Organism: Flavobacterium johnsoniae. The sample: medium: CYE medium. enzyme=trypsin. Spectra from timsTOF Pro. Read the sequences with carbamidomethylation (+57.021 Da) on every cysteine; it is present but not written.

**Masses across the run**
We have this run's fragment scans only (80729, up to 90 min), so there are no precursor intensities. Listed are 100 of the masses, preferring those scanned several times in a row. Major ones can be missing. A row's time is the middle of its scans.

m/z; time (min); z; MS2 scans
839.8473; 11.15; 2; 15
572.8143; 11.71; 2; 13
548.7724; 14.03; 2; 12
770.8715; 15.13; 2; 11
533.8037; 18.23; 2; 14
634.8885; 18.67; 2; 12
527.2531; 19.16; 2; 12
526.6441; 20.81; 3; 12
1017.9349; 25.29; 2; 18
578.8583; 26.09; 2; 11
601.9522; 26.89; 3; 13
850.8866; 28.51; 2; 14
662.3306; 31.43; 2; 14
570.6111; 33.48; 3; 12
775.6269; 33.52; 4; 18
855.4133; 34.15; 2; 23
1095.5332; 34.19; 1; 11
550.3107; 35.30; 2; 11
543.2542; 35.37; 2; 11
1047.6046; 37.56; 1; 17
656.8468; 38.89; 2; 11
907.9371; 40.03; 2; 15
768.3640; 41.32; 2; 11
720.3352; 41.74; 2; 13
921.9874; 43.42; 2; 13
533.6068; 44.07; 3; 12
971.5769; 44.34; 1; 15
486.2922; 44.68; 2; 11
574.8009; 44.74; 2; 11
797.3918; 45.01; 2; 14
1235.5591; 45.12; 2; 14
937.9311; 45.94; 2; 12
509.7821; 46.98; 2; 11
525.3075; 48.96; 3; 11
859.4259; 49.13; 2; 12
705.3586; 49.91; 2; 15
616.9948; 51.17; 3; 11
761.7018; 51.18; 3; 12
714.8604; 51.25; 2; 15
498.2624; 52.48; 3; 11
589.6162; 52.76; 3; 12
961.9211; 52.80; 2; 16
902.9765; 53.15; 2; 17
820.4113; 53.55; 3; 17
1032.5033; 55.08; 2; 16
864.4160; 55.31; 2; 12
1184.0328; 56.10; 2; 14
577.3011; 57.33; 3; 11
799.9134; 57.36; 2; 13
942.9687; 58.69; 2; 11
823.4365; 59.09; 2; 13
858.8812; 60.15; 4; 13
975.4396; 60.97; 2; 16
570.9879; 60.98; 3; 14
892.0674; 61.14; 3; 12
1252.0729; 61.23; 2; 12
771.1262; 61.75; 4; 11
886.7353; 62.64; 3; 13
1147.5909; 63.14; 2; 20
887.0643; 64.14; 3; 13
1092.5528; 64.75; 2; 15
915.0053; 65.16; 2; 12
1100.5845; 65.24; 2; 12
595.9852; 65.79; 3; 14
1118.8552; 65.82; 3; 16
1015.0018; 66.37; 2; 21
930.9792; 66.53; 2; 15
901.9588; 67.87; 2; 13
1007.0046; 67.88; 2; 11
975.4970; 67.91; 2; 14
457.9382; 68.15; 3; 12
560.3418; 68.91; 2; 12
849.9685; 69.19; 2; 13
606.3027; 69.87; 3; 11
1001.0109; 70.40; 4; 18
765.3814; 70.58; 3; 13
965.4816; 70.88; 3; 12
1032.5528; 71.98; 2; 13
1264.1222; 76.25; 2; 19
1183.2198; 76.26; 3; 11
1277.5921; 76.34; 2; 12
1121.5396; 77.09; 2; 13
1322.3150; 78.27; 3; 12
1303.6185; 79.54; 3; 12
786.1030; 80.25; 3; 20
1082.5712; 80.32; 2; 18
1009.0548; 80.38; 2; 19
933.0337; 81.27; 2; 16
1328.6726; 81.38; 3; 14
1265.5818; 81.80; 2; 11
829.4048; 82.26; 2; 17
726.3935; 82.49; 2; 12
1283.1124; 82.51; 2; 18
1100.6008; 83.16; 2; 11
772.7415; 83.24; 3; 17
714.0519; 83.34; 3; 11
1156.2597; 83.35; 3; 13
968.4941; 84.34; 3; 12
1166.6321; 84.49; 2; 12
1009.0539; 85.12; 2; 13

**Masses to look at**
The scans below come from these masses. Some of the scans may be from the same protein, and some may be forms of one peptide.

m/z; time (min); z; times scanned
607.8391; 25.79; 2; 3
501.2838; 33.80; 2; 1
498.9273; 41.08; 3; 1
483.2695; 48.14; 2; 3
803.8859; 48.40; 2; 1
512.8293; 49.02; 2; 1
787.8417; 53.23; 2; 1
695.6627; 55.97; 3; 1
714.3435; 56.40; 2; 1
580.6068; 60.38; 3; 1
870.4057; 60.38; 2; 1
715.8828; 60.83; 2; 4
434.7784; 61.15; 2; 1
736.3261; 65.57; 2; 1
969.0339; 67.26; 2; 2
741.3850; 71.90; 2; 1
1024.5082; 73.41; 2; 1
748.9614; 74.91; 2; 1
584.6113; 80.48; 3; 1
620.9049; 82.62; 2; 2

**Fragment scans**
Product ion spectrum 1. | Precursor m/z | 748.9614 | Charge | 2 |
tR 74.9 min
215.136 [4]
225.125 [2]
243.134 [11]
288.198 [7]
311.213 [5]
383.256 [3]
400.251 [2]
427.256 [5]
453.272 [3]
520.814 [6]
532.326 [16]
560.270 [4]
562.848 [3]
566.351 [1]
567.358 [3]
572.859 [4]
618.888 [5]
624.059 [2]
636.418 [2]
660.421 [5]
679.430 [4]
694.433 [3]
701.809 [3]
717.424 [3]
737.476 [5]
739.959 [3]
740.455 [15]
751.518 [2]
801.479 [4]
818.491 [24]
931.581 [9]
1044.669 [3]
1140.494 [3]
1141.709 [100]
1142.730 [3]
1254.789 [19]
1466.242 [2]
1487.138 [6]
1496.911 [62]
Candidates:
* EILPLLGTKPFIR - very strong, 99%
Fragment assignments: 215.136 a2; 225.125 b2-H2O; 243.134 b2; 288.198 y2; 453.272 b4; 532.326 y4; 562.848 y10-NH3++; 566.351 b5; 618.888 y11-H2O++; 660.421 y5; 679.430 b6; 739.959 precursor-H2O++; 740.455 precursor-NH3++; 818.491 y7; 931.581 y8; 1044.669 y9; 1141.709 y10; 1254.789 y11

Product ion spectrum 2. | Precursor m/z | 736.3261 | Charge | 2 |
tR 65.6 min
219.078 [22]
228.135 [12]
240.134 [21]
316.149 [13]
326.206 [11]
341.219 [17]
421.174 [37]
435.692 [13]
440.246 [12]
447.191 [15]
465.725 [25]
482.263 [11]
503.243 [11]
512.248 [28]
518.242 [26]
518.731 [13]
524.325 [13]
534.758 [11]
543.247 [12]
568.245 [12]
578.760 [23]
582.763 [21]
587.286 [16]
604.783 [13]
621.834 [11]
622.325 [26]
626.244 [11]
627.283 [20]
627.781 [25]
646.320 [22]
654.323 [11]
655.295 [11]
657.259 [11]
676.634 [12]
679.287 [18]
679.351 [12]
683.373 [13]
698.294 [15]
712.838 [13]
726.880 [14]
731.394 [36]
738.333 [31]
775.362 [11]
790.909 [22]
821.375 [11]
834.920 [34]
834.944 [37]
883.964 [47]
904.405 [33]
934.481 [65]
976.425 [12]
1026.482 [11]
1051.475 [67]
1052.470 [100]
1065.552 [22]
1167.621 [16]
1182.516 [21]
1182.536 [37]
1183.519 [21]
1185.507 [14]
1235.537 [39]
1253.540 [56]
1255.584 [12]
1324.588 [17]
Candidates:
* SMVEKAEEFMAAE - very strong, 99%
Fragment assignments: 219.078 b2; 421.174 y4; 447.191 b4; 568.245 y5; 582.763 b10-H2O++; 627.283 b11++; 627.781 b11++ M+1; 646.320 b6; 775.362 b7; 904.405 b8; 1051.475 b9; 1182.516 b10; 1183.519 b10 M+1; 1235.537 b11-H2O; 1253.540 b11; 1324.588 b12

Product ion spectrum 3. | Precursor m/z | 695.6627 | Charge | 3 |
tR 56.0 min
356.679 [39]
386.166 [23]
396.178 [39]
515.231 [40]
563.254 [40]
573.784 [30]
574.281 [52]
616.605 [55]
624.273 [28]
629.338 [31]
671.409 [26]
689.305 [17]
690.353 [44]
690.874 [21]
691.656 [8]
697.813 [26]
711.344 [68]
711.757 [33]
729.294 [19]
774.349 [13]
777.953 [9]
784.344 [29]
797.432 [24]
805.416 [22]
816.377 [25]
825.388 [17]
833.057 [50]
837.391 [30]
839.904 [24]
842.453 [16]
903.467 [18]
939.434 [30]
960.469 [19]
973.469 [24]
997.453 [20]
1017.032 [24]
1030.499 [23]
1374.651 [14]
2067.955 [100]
Candidates:
* IEDGNYVFDVQTPSEIMK - weak, 60%
Fragment assignments: 574.281 y10++; 805.416 y7

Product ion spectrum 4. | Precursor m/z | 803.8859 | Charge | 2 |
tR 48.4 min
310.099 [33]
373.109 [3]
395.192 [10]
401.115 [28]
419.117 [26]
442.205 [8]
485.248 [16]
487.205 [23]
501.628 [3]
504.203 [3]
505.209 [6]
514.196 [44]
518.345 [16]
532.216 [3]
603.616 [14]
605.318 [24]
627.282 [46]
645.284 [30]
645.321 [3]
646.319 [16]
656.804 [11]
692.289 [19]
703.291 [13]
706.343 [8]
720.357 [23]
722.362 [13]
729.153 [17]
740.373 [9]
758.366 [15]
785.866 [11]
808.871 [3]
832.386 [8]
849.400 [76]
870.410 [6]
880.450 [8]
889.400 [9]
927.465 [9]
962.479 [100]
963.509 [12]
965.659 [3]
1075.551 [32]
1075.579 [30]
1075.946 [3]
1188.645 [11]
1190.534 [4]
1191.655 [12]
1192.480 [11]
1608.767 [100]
Candidates:
* EECIIIEDSTNGVK - very strong, 99%
Fragment assignments: 401.115 b3-H2O; 419.117 b3; 514.196 b4-H2O; 532.216 b4; 605.318 y6; 627.282 b5-H2O; 645.284 b5; 720.357 y7; 740.373 b6-H2O; 758.366 b6; 849.400 y8; 962.479 y9; 1075.551 y10; 1188.645 y11; 1190.534 b10

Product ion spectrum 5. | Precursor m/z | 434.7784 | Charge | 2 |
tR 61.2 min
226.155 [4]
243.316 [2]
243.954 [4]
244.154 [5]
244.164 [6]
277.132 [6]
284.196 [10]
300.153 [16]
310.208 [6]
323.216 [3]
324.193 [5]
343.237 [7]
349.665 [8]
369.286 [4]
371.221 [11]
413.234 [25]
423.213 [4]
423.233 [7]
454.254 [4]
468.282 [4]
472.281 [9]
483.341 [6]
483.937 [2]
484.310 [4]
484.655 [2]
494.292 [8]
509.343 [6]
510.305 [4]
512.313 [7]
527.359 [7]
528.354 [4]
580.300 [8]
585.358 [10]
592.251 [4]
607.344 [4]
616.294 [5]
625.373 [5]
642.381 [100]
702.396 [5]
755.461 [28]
Candidates:
* LLGIEVPK - very strong, 99%
Fragment assignments: 226.155 y2-H2O; 244.164 y2; 284.196 b3; 300.153 internal-GIE; 343.237 y3; 472.281 y4; 585.358 y5; 642.381 y6; 755.461 y7

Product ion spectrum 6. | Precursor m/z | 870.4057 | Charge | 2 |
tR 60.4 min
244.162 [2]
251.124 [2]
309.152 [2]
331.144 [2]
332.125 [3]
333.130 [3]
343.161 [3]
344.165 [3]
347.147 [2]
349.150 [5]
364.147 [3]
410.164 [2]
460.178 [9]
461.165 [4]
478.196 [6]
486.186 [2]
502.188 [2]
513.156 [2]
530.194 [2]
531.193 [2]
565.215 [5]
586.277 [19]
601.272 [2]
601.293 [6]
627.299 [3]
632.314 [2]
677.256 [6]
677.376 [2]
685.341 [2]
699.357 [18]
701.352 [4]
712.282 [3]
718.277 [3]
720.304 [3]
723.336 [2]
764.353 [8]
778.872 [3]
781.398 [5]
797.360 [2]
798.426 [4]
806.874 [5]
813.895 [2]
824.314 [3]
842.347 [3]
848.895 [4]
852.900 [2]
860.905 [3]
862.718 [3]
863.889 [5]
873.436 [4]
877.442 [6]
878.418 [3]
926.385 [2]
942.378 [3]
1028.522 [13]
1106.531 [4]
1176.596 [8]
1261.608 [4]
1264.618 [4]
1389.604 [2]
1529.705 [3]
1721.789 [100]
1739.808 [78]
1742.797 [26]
Candidates:
* QGYESFETVLHNGMK - very strong, 99%
Fragment assignments: 331.144 b3-H2O; 332.125 b3-NH3; 349.150 b3; 364.147 internal-ESF; 460.178 b4-H2O; 461.165 b4-NH3; 478.196 b4; 565.215 b5; 586.277 y5; 699.357 y6; 712.282 b6; 781.398 y7-NH3; 797.360 b14++; 798.426 y7; 824.314 b7-NH3; 942.378 b8; 1028.522 y9; 1739.808 precursor

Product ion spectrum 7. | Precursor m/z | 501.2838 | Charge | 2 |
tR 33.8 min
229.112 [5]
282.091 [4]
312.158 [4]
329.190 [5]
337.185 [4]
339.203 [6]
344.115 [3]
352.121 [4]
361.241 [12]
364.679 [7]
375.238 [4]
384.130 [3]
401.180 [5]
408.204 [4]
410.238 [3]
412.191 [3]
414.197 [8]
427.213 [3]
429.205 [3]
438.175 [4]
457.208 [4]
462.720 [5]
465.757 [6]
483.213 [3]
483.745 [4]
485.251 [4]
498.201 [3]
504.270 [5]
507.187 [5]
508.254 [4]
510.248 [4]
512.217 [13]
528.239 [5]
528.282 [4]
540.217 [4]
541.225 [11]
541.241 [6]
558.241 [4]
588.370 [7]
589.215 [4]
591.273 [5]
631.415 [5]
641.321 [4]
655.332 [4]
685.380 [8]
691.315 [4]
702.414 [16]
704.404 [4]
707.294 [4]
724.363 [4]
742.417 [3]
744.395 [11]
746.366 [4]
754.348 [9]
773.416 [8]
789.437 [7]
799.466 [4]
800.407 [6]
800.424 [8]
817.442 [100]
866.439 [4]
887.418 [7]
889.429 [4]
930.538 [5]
Candidates:
* ALDNNITIK - very strong, 99%
Fragment assignments: 361.241 y3; 414.197 b4; 528.239 b5; 588.370 y5; 641.321 b6; 685.380 y6-NH3; 702.414 y6; 724.363 b7-H2O; 800.407 y7-NH3; 817.442 y7; 930.538 y8

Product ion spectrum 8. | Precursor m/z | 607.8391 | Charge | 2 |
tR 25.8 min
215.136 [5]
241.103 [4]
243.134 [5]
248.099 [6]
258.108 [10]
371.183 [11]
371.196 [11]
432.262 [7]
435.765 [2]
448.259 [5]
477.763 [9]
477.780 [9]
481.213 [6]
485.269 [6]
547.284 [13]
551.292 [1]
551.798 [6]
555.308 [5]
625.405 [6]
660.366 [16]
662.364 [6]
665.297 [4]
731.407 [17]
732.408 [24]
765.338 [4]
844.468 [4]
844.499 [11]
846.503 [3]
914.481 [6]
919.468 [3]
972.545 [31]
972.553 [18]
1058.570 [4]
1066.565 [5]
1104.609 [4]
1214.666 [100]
Candidates:
* IEQLAIDEKR - very strong, 99%
Fragment assignments: 215.136 a2; 243.134 b2; 371.196 b3; 432.262 y3; 477.780 y8-H2O++; 547.284 y4; 551.292 y9++; 555.308 b5; 660.366 y5; 731.407 y6; 844.499 y7; 972.545 y8; 1214.666 precursor

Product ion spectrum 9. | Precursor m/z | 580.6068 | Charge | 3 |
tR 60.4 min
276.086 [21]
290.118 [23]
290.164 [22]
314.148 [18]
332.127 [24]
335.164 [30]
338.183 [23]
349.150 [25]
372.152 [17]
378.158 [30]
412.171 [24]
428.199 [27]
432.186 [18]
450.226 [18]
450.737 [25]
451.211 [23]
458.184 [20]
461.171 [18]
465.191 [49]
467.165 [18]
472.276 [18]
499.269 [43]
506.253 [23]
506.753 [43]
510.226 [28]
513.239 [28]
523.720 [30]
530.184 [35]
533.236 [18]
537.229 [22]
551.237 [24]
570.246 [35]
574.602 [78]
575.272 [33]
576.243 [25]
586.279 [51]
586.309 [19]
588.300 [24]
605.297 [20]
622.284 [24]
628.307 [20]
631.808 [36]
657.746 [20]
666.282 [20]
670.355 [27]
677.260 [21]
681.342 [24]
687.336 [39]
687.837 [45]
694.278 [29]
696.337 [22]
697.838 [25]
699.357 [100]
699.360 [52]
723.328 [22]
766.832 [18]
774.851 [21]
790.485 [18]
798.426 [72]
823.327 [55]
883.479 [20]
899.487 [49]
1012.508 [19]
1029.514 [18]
Same neutral mass as scan 6, in a different charge state and at about the same time. Recurring here: that scan's b3, y5, y6 and y7.
Candidates:
* QGYESFETVLHNGMK - very strong, 99%
Fragment assignments: 332.127 b3-NH3; 349.150 b3; 432.186 y4-NH3; 461.171 b4-NH3; 506.253 y9-NH3++; 574.602 precursor-H2O+++; 586.279 y5; 588.300 y10++; 631.808 y11++; 687.336 y12-H2O++; 687.837 y12-H2O++ M+1; 694.278 b6-H2O; 696.337 y12++; 699.360 y6; 723.328 b13-NH3++; 798.426 y7; 823.327 b7-H2O; 899.487 y8

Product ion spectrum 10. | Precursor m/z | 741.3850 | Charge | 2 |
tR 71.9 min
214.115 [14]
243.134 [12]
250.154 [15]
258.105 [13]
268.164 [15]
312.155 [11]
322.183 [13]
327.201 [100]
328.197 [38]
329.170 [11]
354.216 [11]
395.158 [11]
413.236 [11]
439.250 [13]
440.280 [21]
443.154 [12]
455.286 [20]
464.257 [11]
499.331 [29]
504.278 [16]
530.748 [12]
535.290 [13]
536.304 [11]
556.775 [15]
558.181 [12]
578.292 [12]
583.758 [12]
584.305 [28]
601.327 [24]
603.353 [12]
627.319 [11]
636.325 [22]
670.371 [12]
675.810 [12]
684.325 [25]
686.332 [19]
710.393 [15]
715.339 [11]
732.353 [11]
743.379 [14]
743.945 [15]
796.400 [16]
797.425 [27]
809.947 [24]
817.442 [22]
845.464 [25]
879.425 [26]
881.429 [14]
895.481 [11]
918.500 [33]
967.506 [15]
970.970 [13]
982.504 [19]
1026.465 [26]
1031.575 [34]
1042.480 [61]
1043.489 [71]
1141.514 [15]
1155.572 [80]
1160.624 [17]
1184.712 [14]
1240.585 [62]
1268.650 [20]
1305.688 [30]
Candidates:
* NVLIYFDNDLQK - strong, 90%
Fragment assignments: 214.115 b2; 327.201 b3; 440.280 b4; 578.292 y9++; 603.353 b5; 715.339 y6-NH3; 732.353 y6; 879.425 y7; 1042.480 y8; 1043.489 y8 M+1; 1155.572 y9; 1268.650 y10

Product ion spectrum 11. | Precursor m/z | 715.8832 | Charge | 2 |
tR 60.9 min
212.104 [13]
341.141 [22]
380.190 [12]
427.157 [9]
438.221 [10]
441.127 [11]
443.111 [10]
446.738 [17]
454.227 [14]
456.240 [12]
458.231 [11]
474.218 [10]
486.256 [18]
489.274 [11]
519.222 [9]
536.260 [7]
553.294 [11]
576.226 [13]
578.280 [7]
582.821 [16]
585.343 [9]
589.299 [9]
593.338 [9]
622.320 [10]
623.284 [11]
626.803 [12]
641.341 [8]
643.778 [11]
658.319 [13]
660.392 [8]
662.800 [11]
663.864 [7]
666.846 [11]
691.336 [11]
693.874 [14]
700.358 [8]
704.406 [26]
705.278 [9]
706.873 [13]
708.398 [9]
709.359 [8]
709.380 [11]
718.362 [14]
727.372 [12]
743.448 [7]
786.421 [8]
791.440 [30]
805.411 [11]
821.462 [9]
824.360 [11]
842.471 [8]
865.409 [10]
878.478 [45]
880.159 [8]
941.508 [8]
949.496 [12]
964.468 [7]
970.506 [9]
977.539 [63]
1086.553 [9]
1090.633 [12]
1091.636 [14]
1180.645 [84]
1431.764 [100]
Candidates:
* NPEIVSSLPVGYR - very strong, 99%
Fragment assignments: 212.104 b2; 341.141 b3; 454.227 b4; 489.274 y9++; 553.294 b5; 622.320 b6-H2O; 704.406 y6; 706.873 precursor-H2O++; 709.359 b7-H2O; 727.372 b7; 791.440 y7; 878.478 y8; 977.539 y9; 1090.633 y10; 1091.636 y10 M+1

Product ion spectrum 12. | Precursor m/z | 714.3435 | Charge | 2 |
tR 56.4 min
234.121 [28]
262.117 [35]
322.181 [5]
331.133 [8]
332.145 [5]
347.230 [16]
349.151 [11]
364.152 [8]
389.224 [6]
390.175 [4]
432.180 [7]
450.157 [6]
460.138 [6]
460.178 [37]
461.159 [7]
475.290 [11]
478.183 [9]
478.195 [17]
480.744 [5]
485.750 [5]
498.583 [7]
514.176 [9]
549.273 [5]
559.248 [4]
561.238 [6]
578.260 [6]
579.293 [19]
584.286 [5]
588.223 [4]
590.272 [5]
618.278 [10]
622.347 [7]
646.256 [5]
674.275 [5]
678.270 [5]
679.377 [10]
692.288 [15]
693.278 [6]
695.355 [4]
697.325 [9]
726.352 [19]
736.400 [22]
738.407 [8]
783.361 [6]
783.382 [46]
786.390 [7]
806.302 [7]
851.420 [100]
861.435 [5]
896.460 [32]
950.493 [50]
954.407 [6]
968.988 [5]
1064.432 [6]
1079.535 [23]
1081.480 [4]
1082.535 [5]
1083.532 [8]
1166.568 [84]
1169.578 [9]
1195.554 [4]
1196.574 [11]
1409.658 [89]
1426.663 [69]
Candidates:
* NFSEVDGGFGAISK - very strong, 99%
Fragment assignments: 234.121 a2; 262.117 b2; 347.230 y3; 349.151 b3; 364.152 internal-FSE; 460.178 b4-H2O; 461.159 b4-NH3; 475.290 y5; 478.195 b4; 559.248 b5-H2O; 622.347 y6; 674.275 b6-H2O; 679.377 y7; 692.288 b6; 736.400 y8; 851.420 y9; 950.493 y10; 1064.432 b11-NH3; 1079.535 y11; 1166.568 y12

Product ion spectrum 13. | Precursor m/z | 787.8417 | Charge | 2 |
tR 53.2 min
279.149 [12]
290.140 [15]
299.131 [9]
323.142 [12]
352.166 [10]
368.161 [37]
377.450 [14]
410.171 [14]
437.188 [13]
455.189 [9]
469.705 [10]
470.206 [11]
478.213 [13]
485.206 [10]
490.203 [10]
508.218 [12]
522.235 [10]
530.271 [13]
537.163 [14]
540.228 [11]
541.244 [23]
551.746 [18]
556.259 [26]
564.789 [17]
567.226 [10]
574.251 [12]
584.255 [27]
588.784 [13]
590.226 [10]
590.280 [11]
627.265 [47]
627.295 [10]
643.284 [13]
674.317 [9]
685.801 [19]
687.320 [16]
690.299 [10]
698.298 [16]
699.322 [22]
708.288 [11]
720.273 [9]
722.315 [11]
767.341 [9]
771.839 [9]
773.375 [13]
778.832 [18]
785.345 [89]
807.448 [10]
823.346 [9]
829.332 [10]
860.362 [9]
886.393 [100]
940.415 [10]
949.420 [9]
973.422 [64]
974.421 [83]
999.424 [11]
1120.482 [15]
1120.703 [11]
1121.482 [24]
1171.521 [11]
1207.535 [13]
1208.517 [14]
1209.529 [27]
Candidates:
* GFYSFSTSASYSDR - very strong, 99%
Fragment assignments: 368.161 b3; 437.188 b4-H2O; 455.189 b4; 478.213 y9-H2O++; 485.206 internal-YSFS; 522.235 y4-H2O; 551.746 y10-H2O++; 584.255 b5-H2O; 627.265 y5; 685.801 y12++; 698.298 y6; 767.341 y7-H2O; 778.832 precursor-H2O++; 785.345 y7; 886.393 y8; 973.422 y9; 1120.482 y10; 1207.535 y11

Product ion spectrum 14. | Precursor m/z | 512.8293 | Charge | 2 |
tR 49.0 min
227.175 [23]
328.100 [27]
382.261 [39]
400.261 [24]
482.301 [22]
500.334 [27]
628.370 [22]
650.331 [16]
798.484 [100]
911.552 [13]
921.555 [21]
Compared with scan 5, this peptide measures about 156.10 Da heavier. Moved by the same mass: scan 5's y2 to 400.261 (y3 here), y4 to 628.370 (y5 here), y6 to 798.484 (y7 here), y7 to 911.552 (y8 here).
Candidates:
* LLGIEVPKR - very strong, 99%
Fragment assignments: 227.175 b2; 400.261 y3; 482.301 y4-NH3; 628.370 y5; 798.484 y7; 911.552 y8

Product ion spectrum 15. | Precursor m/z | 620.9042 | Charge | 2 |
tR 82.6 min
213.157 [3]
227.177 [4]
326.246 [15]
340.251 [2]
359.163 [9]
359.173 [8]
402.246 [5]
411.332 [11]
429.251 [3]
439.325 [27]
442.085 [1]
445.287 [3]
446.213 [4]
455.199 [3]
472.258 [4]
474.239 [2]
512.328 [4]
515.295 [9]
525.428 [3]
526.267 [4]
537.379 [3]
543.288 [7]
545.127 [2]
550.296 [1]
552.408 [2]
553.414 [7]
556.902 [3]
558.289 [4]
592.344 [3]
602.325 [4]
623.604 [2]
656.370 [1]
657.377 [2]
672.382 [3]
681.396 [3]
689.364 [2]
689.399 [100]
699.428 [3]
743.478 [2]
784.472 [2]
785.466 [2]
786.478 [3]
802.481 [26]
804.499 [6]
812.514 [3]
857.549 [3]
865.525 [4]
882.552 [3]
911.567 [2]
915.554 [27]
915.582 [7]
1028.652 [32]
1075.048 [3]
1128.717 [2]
Candidates:
* LVLLLPFNLAK - very strong, 99%
Fragment assignments: 213.157 b2; 326.246 b3; 359.173 internal-PFN; 411.332 a4; 439.325 b4; 472.258 internal-LPFN; 543.288 internal-PFNLA; 552.408 b5; 592.344 y5; 672.382 y6-NH3; 689.399 y6; 785.466 y7-NH3; 802.481 y7; 915.554 y8; 1028.652 y9

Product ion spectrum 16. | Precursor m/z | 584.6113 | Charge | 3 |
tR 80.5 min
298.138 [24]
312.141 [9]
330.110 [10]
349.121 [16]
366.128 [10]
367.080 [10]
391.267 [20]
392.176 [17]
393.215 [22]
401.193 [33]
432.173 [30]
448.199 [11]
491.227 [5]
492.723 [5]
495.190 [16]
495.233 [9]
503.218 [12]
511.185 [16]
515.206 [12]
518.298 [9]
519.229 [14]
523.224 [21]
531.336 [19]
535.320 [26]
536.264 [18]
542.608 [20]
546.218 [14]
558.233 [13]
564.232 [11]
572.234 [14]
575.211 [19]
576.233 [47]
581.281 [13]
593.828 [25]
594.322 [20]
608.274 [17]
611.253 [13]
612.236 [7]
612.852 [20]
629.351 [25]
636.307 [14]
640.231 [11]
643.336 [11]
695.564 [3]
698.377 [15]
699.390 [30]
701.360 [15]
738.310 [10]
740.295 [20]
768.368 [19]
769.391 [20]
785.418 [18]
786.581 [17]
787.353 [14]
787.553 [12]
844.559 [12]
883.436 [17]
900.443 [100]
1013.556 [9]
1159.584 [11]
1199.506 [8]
Candidates:
* TDMVEYIDSYFLQK - strong, 90%
Fragment assignments: 330.110 b3-H2O; 366.128 internal-DSY; 393.215 y6++; 518.298 y4-NH3; 523.224 internal-MVEY; 535.320 y4; 558.233 b5-H2O; 576.233 b5; 698.377 y5; 768.368 y12++; 785.418 y6; 883.436 y7-NH3; 900.443 y7; 1159.584 y9-NH3; 1199.506 b10-H2O

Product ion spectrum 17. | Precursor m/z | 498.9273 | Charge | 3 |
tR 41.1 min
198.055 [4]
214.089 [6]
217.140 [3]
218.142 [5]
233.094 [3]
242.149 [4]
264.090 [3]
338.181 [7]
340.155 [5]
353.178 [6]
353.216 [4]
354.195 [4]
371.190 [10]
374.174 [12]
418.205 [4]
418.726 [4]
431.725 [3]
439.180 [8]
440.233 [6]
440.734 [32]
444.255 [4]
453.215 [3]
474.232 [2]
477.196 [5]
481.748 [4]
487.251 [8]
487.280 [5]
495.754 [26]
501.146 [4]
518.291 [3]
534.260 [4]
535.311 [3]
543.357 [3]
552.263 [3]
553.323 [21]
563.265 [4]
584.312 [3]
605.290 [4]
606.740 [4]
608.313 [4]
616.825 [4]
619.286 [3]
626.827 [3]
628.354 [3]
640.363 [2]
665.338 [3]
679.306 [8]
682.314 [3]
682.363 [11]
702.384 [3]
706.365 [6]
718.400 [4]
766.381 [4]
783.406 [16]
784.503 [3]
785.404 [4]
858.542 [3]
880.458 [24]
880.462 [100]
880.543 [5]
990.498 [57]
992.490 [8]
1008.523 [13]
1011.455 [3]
Candidates:
* IMEIQPTELHQR - very strong, 99%
Fragment assignments: 217.140 a2; 242.149 internal-IQ; 371.190 internal-EIQ; 374.174 b3; 431.725 y7-H2O++; 440.233 y3; 440.734 y7++; 487.251 b4; 495.754 y8-H2O++; 535.311 y4-H2O; 553.323 y4; 616.825 y10-H2O++; 665.338 y5-NH3; 682.363 y5; 766.381 y6-NH3; 783.406 y6; 880.462 y7; 990.498 y8-H2O; 1008.523 y8

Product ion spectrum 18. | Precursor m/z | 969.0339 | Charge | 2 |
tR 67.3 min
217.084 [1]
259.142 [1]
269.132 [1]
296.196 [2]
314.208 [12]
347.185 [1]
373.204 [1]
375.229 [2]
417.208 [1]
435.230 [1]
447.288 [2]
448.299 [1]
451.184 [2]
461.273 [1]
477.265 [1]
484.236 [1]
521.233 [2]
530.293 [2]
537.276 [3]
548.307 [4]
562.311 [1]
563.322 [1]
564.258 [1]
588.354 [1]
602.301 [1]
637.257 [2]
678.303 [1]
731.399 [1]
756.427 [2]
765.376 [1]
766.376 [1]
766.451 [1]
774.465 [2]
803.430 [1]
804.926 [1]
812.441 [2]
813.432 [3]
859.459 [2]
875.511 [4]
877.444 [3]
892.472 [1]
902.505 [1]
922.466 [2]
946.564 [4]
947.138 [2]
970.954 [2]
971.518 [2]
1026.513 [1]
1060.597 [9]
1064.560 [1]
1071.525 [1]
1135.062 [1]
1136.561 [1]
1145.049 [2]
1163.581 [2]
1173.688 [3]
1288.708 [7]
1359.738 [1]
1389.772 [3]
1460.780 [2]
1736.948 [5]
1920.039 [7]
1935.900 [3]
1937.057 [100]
Candidates:
* SLIYATDINATVLDTAKK - very strong, 99%
Fragment assignments: 296.196 b3-H2O; 314.208 b3; 447.288 y4; 451.184 internal-YATD; 461.273 internal-LIYA; 477.265 b4; 530.293 b5-H2O; 548.307 b5; 562.311 y5; 774.465 y7; 803.430 y15-H2O++; 812.441 y15++; 859.459 b8-H2O; 875.511 y8; 946.564 y9; 1060.597 y10; 1163.581 b11; 1173.688 y11; 1288.708 y12; 1389.772 y13; 1460.780 y14; 1736.948 y16; 1937.057 precursor

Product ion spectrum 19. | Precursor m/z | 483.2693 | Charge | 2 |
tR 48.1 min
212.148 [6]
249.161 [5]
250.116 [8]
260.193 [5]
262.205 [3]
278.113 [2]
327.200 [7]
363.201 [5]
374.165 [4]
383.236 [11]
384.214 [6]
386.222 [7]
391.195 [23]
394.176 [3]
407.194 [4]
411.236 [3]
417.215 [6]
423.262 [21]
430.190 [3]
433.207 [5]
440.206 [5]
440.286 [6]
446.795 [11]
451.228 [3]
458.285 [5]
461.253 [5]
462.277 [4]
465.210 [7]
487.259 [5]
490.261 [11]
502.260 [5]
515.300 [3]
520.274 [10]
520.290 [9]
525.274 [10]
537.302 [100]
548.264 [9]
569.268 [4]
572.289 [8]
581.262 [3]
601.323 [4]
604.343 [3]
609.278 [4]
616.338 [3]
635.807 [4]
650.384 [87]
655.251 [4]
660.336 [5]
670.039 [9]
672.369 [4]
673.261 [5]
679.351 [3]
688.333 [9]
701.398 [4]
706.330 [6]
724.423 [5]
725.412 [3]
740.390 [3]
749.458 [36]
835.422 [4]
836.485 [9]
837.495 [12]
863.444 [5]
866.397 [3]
Candidates:
* ESVINYIK - very strong, 99%
Fragment assignments: 250.116 internal-NY-CO; 260.193 y2; 278.113 internal-NY; 327.200 internal-VIN; 391.195 internal-INY; 423.262 y3; 490.261 internal-VINY; 520.274 y4-NH3; 525.274 b5-H2O; 537.302 y4; 650.384 y5; 688.333 b6-H2O; 706.330 b6; 749.458 y6; 836.485 y7

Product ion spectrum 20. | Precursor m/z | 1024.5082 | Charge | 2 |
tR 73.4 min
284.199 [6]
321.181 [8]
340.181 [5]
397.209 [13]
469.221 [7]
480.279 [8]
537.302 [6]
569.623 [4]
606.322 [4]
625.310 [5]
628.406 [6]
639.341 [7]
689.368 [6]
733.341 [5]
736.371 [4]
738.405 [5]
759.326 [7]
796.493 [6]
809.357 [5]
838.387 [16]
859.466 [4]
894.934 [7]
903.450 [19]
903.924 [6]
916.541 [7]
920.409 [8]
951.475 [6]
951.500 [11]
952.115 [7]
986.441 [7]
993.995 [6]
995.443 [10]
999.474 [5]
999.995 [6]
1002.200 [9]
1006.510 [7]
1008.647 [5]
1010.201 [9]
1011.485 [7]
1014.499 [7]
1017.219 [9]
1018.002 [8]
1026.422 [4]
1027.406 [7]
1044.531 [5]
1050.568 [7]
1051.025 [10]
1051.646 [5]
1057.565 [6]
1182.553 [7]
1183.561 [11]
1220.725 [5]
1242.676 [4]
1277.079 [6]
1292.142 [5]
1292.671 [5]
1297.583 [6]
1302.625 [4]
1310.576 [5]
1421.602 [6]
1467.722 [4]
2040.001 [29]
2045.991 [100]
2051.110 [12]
Candidates:
* ELPLEGVQCAINEDAVYK - strong, 90%
Fragment assignments: 340.181 b3; 480.279 y4; 639.341 b6; 738.405 b7; 838.387 y7; 894.934 y16-NH3++; 903.450 y16++; 951.475 y8; 1182.553 y10

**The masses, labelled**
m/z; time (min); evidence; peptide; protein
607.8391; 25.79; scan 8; IEQLAIDEKR; Outer membrane efflux protein (A5FJB2)
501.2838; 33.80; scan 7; ALDNNITIK; Outer membrane efflux protein (A5FJB2)
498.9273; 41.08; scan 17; IMEIQPTELHQR; fbp
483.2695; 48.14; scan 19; ESVINYIK; Peptidoglycan-binding LysM (A5FHB6)
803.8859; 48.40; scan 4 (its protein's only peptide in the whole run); EECIIIEDSTNGVK; Haloacid dehalogenase superfamily, subfamily IA, variant 3 with third motif having DD or ED/haloacid dehalogenase superfamily, subfamily IA, variant 1 with third motif having Dx(3-4)D or Dx(3-4)E (A0A1M5V132) (rests on one peptide)
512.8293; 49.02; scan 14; LLGIEVPKR; nuoD
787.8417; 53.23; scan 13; GFYSFSTSASYSDR; Outer membrane efflux protein (A5FJB2)
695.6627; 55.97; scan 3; IEDGNYVFDVQTPSEIMK (uncertain); murC, if the peptide is right
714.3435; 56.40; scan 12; NFSEVDGGFGAISK; Beta-lactamase domain protein (A5FA92)
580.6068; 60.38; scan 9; QGYESFETVLHNGMK; Beta-lactamase domain protein (A5FA92)
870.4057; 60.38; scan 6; QGYESFETVLHNGMK; Beta-lactamase domain protein (A5FA92)
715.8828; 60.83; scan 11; NPEIVSSLPVGYR; Peptidoglycan-binding LysM (A5FHB6)
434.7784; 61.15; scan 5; LLGIEVPK; nuoD
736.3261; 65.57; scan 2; SMVEKAEEFMAAE; fbp
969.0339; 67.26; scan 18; SLIYATDINATVLDTAKK; MCP methyltransferase, CheR-type (A0A1M5MN66)
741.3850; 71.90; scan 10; NVLIYFDNDLQK; MCP methyltransferase, CheR-type (A0A1M5MN66)
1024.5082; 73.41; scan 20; ELPLEGVQCAINEDAVYK; murC
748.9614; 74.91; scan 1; EILPLLGTKPFIR; MCP methyltransferase, CheR-type (A0A1M5MN66)
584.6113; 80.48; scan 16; TDMVEYIDSYFLQK; DUF4254 domain-containing protein (A0A1M6PUS6)
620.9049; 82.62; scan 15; LVLLLPFNLAK; Peptidoglycan-binding LysM (A5FHB6)

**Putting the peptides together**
- Scans 1, 10 and 18: 3 peptides of MCP methyltransferase, CheR-type (SAMN05444388_104232, A0A1M5MN66). These scans cover residues 87-99, 127-144 and 212-223 of its 269 residues.
- Scans 2 and 17: 2 peptides of Fructose-1,6-bisphosphatase class 1 (fbp, A5FMJ5). These scans cover residues 302-313 and 322-334 of its 334 residues.
- Scans 5 and 14: 2 peptides of NADH-quinone oxidoreductase subunit D (nuoD, A5FKI7). These scans cover residues 106-114 of its 412 residues.
- Scans 6, 9 and 12: 2 peptides of Beta-lactamase domain protein (Fjoh_4881, A5FA92). These scans cover residues 243-257 and 442-455 of its 471 residues.
- Scans 7, 8 and 13: 3 peptides of Outer membrane efflux protein (Fjoh_1671, A5FJB2). These scans cover residues 37-45, 161-170 and 288-301 of its 461 residues.
- Scans 11, 15 and 19: 3 peptides of Peptidoglycan-binding LysM (Fjoh_2379, A5FHB6). These scans cover residues 191-203, 351-361 and 506-513 of its 698 residues.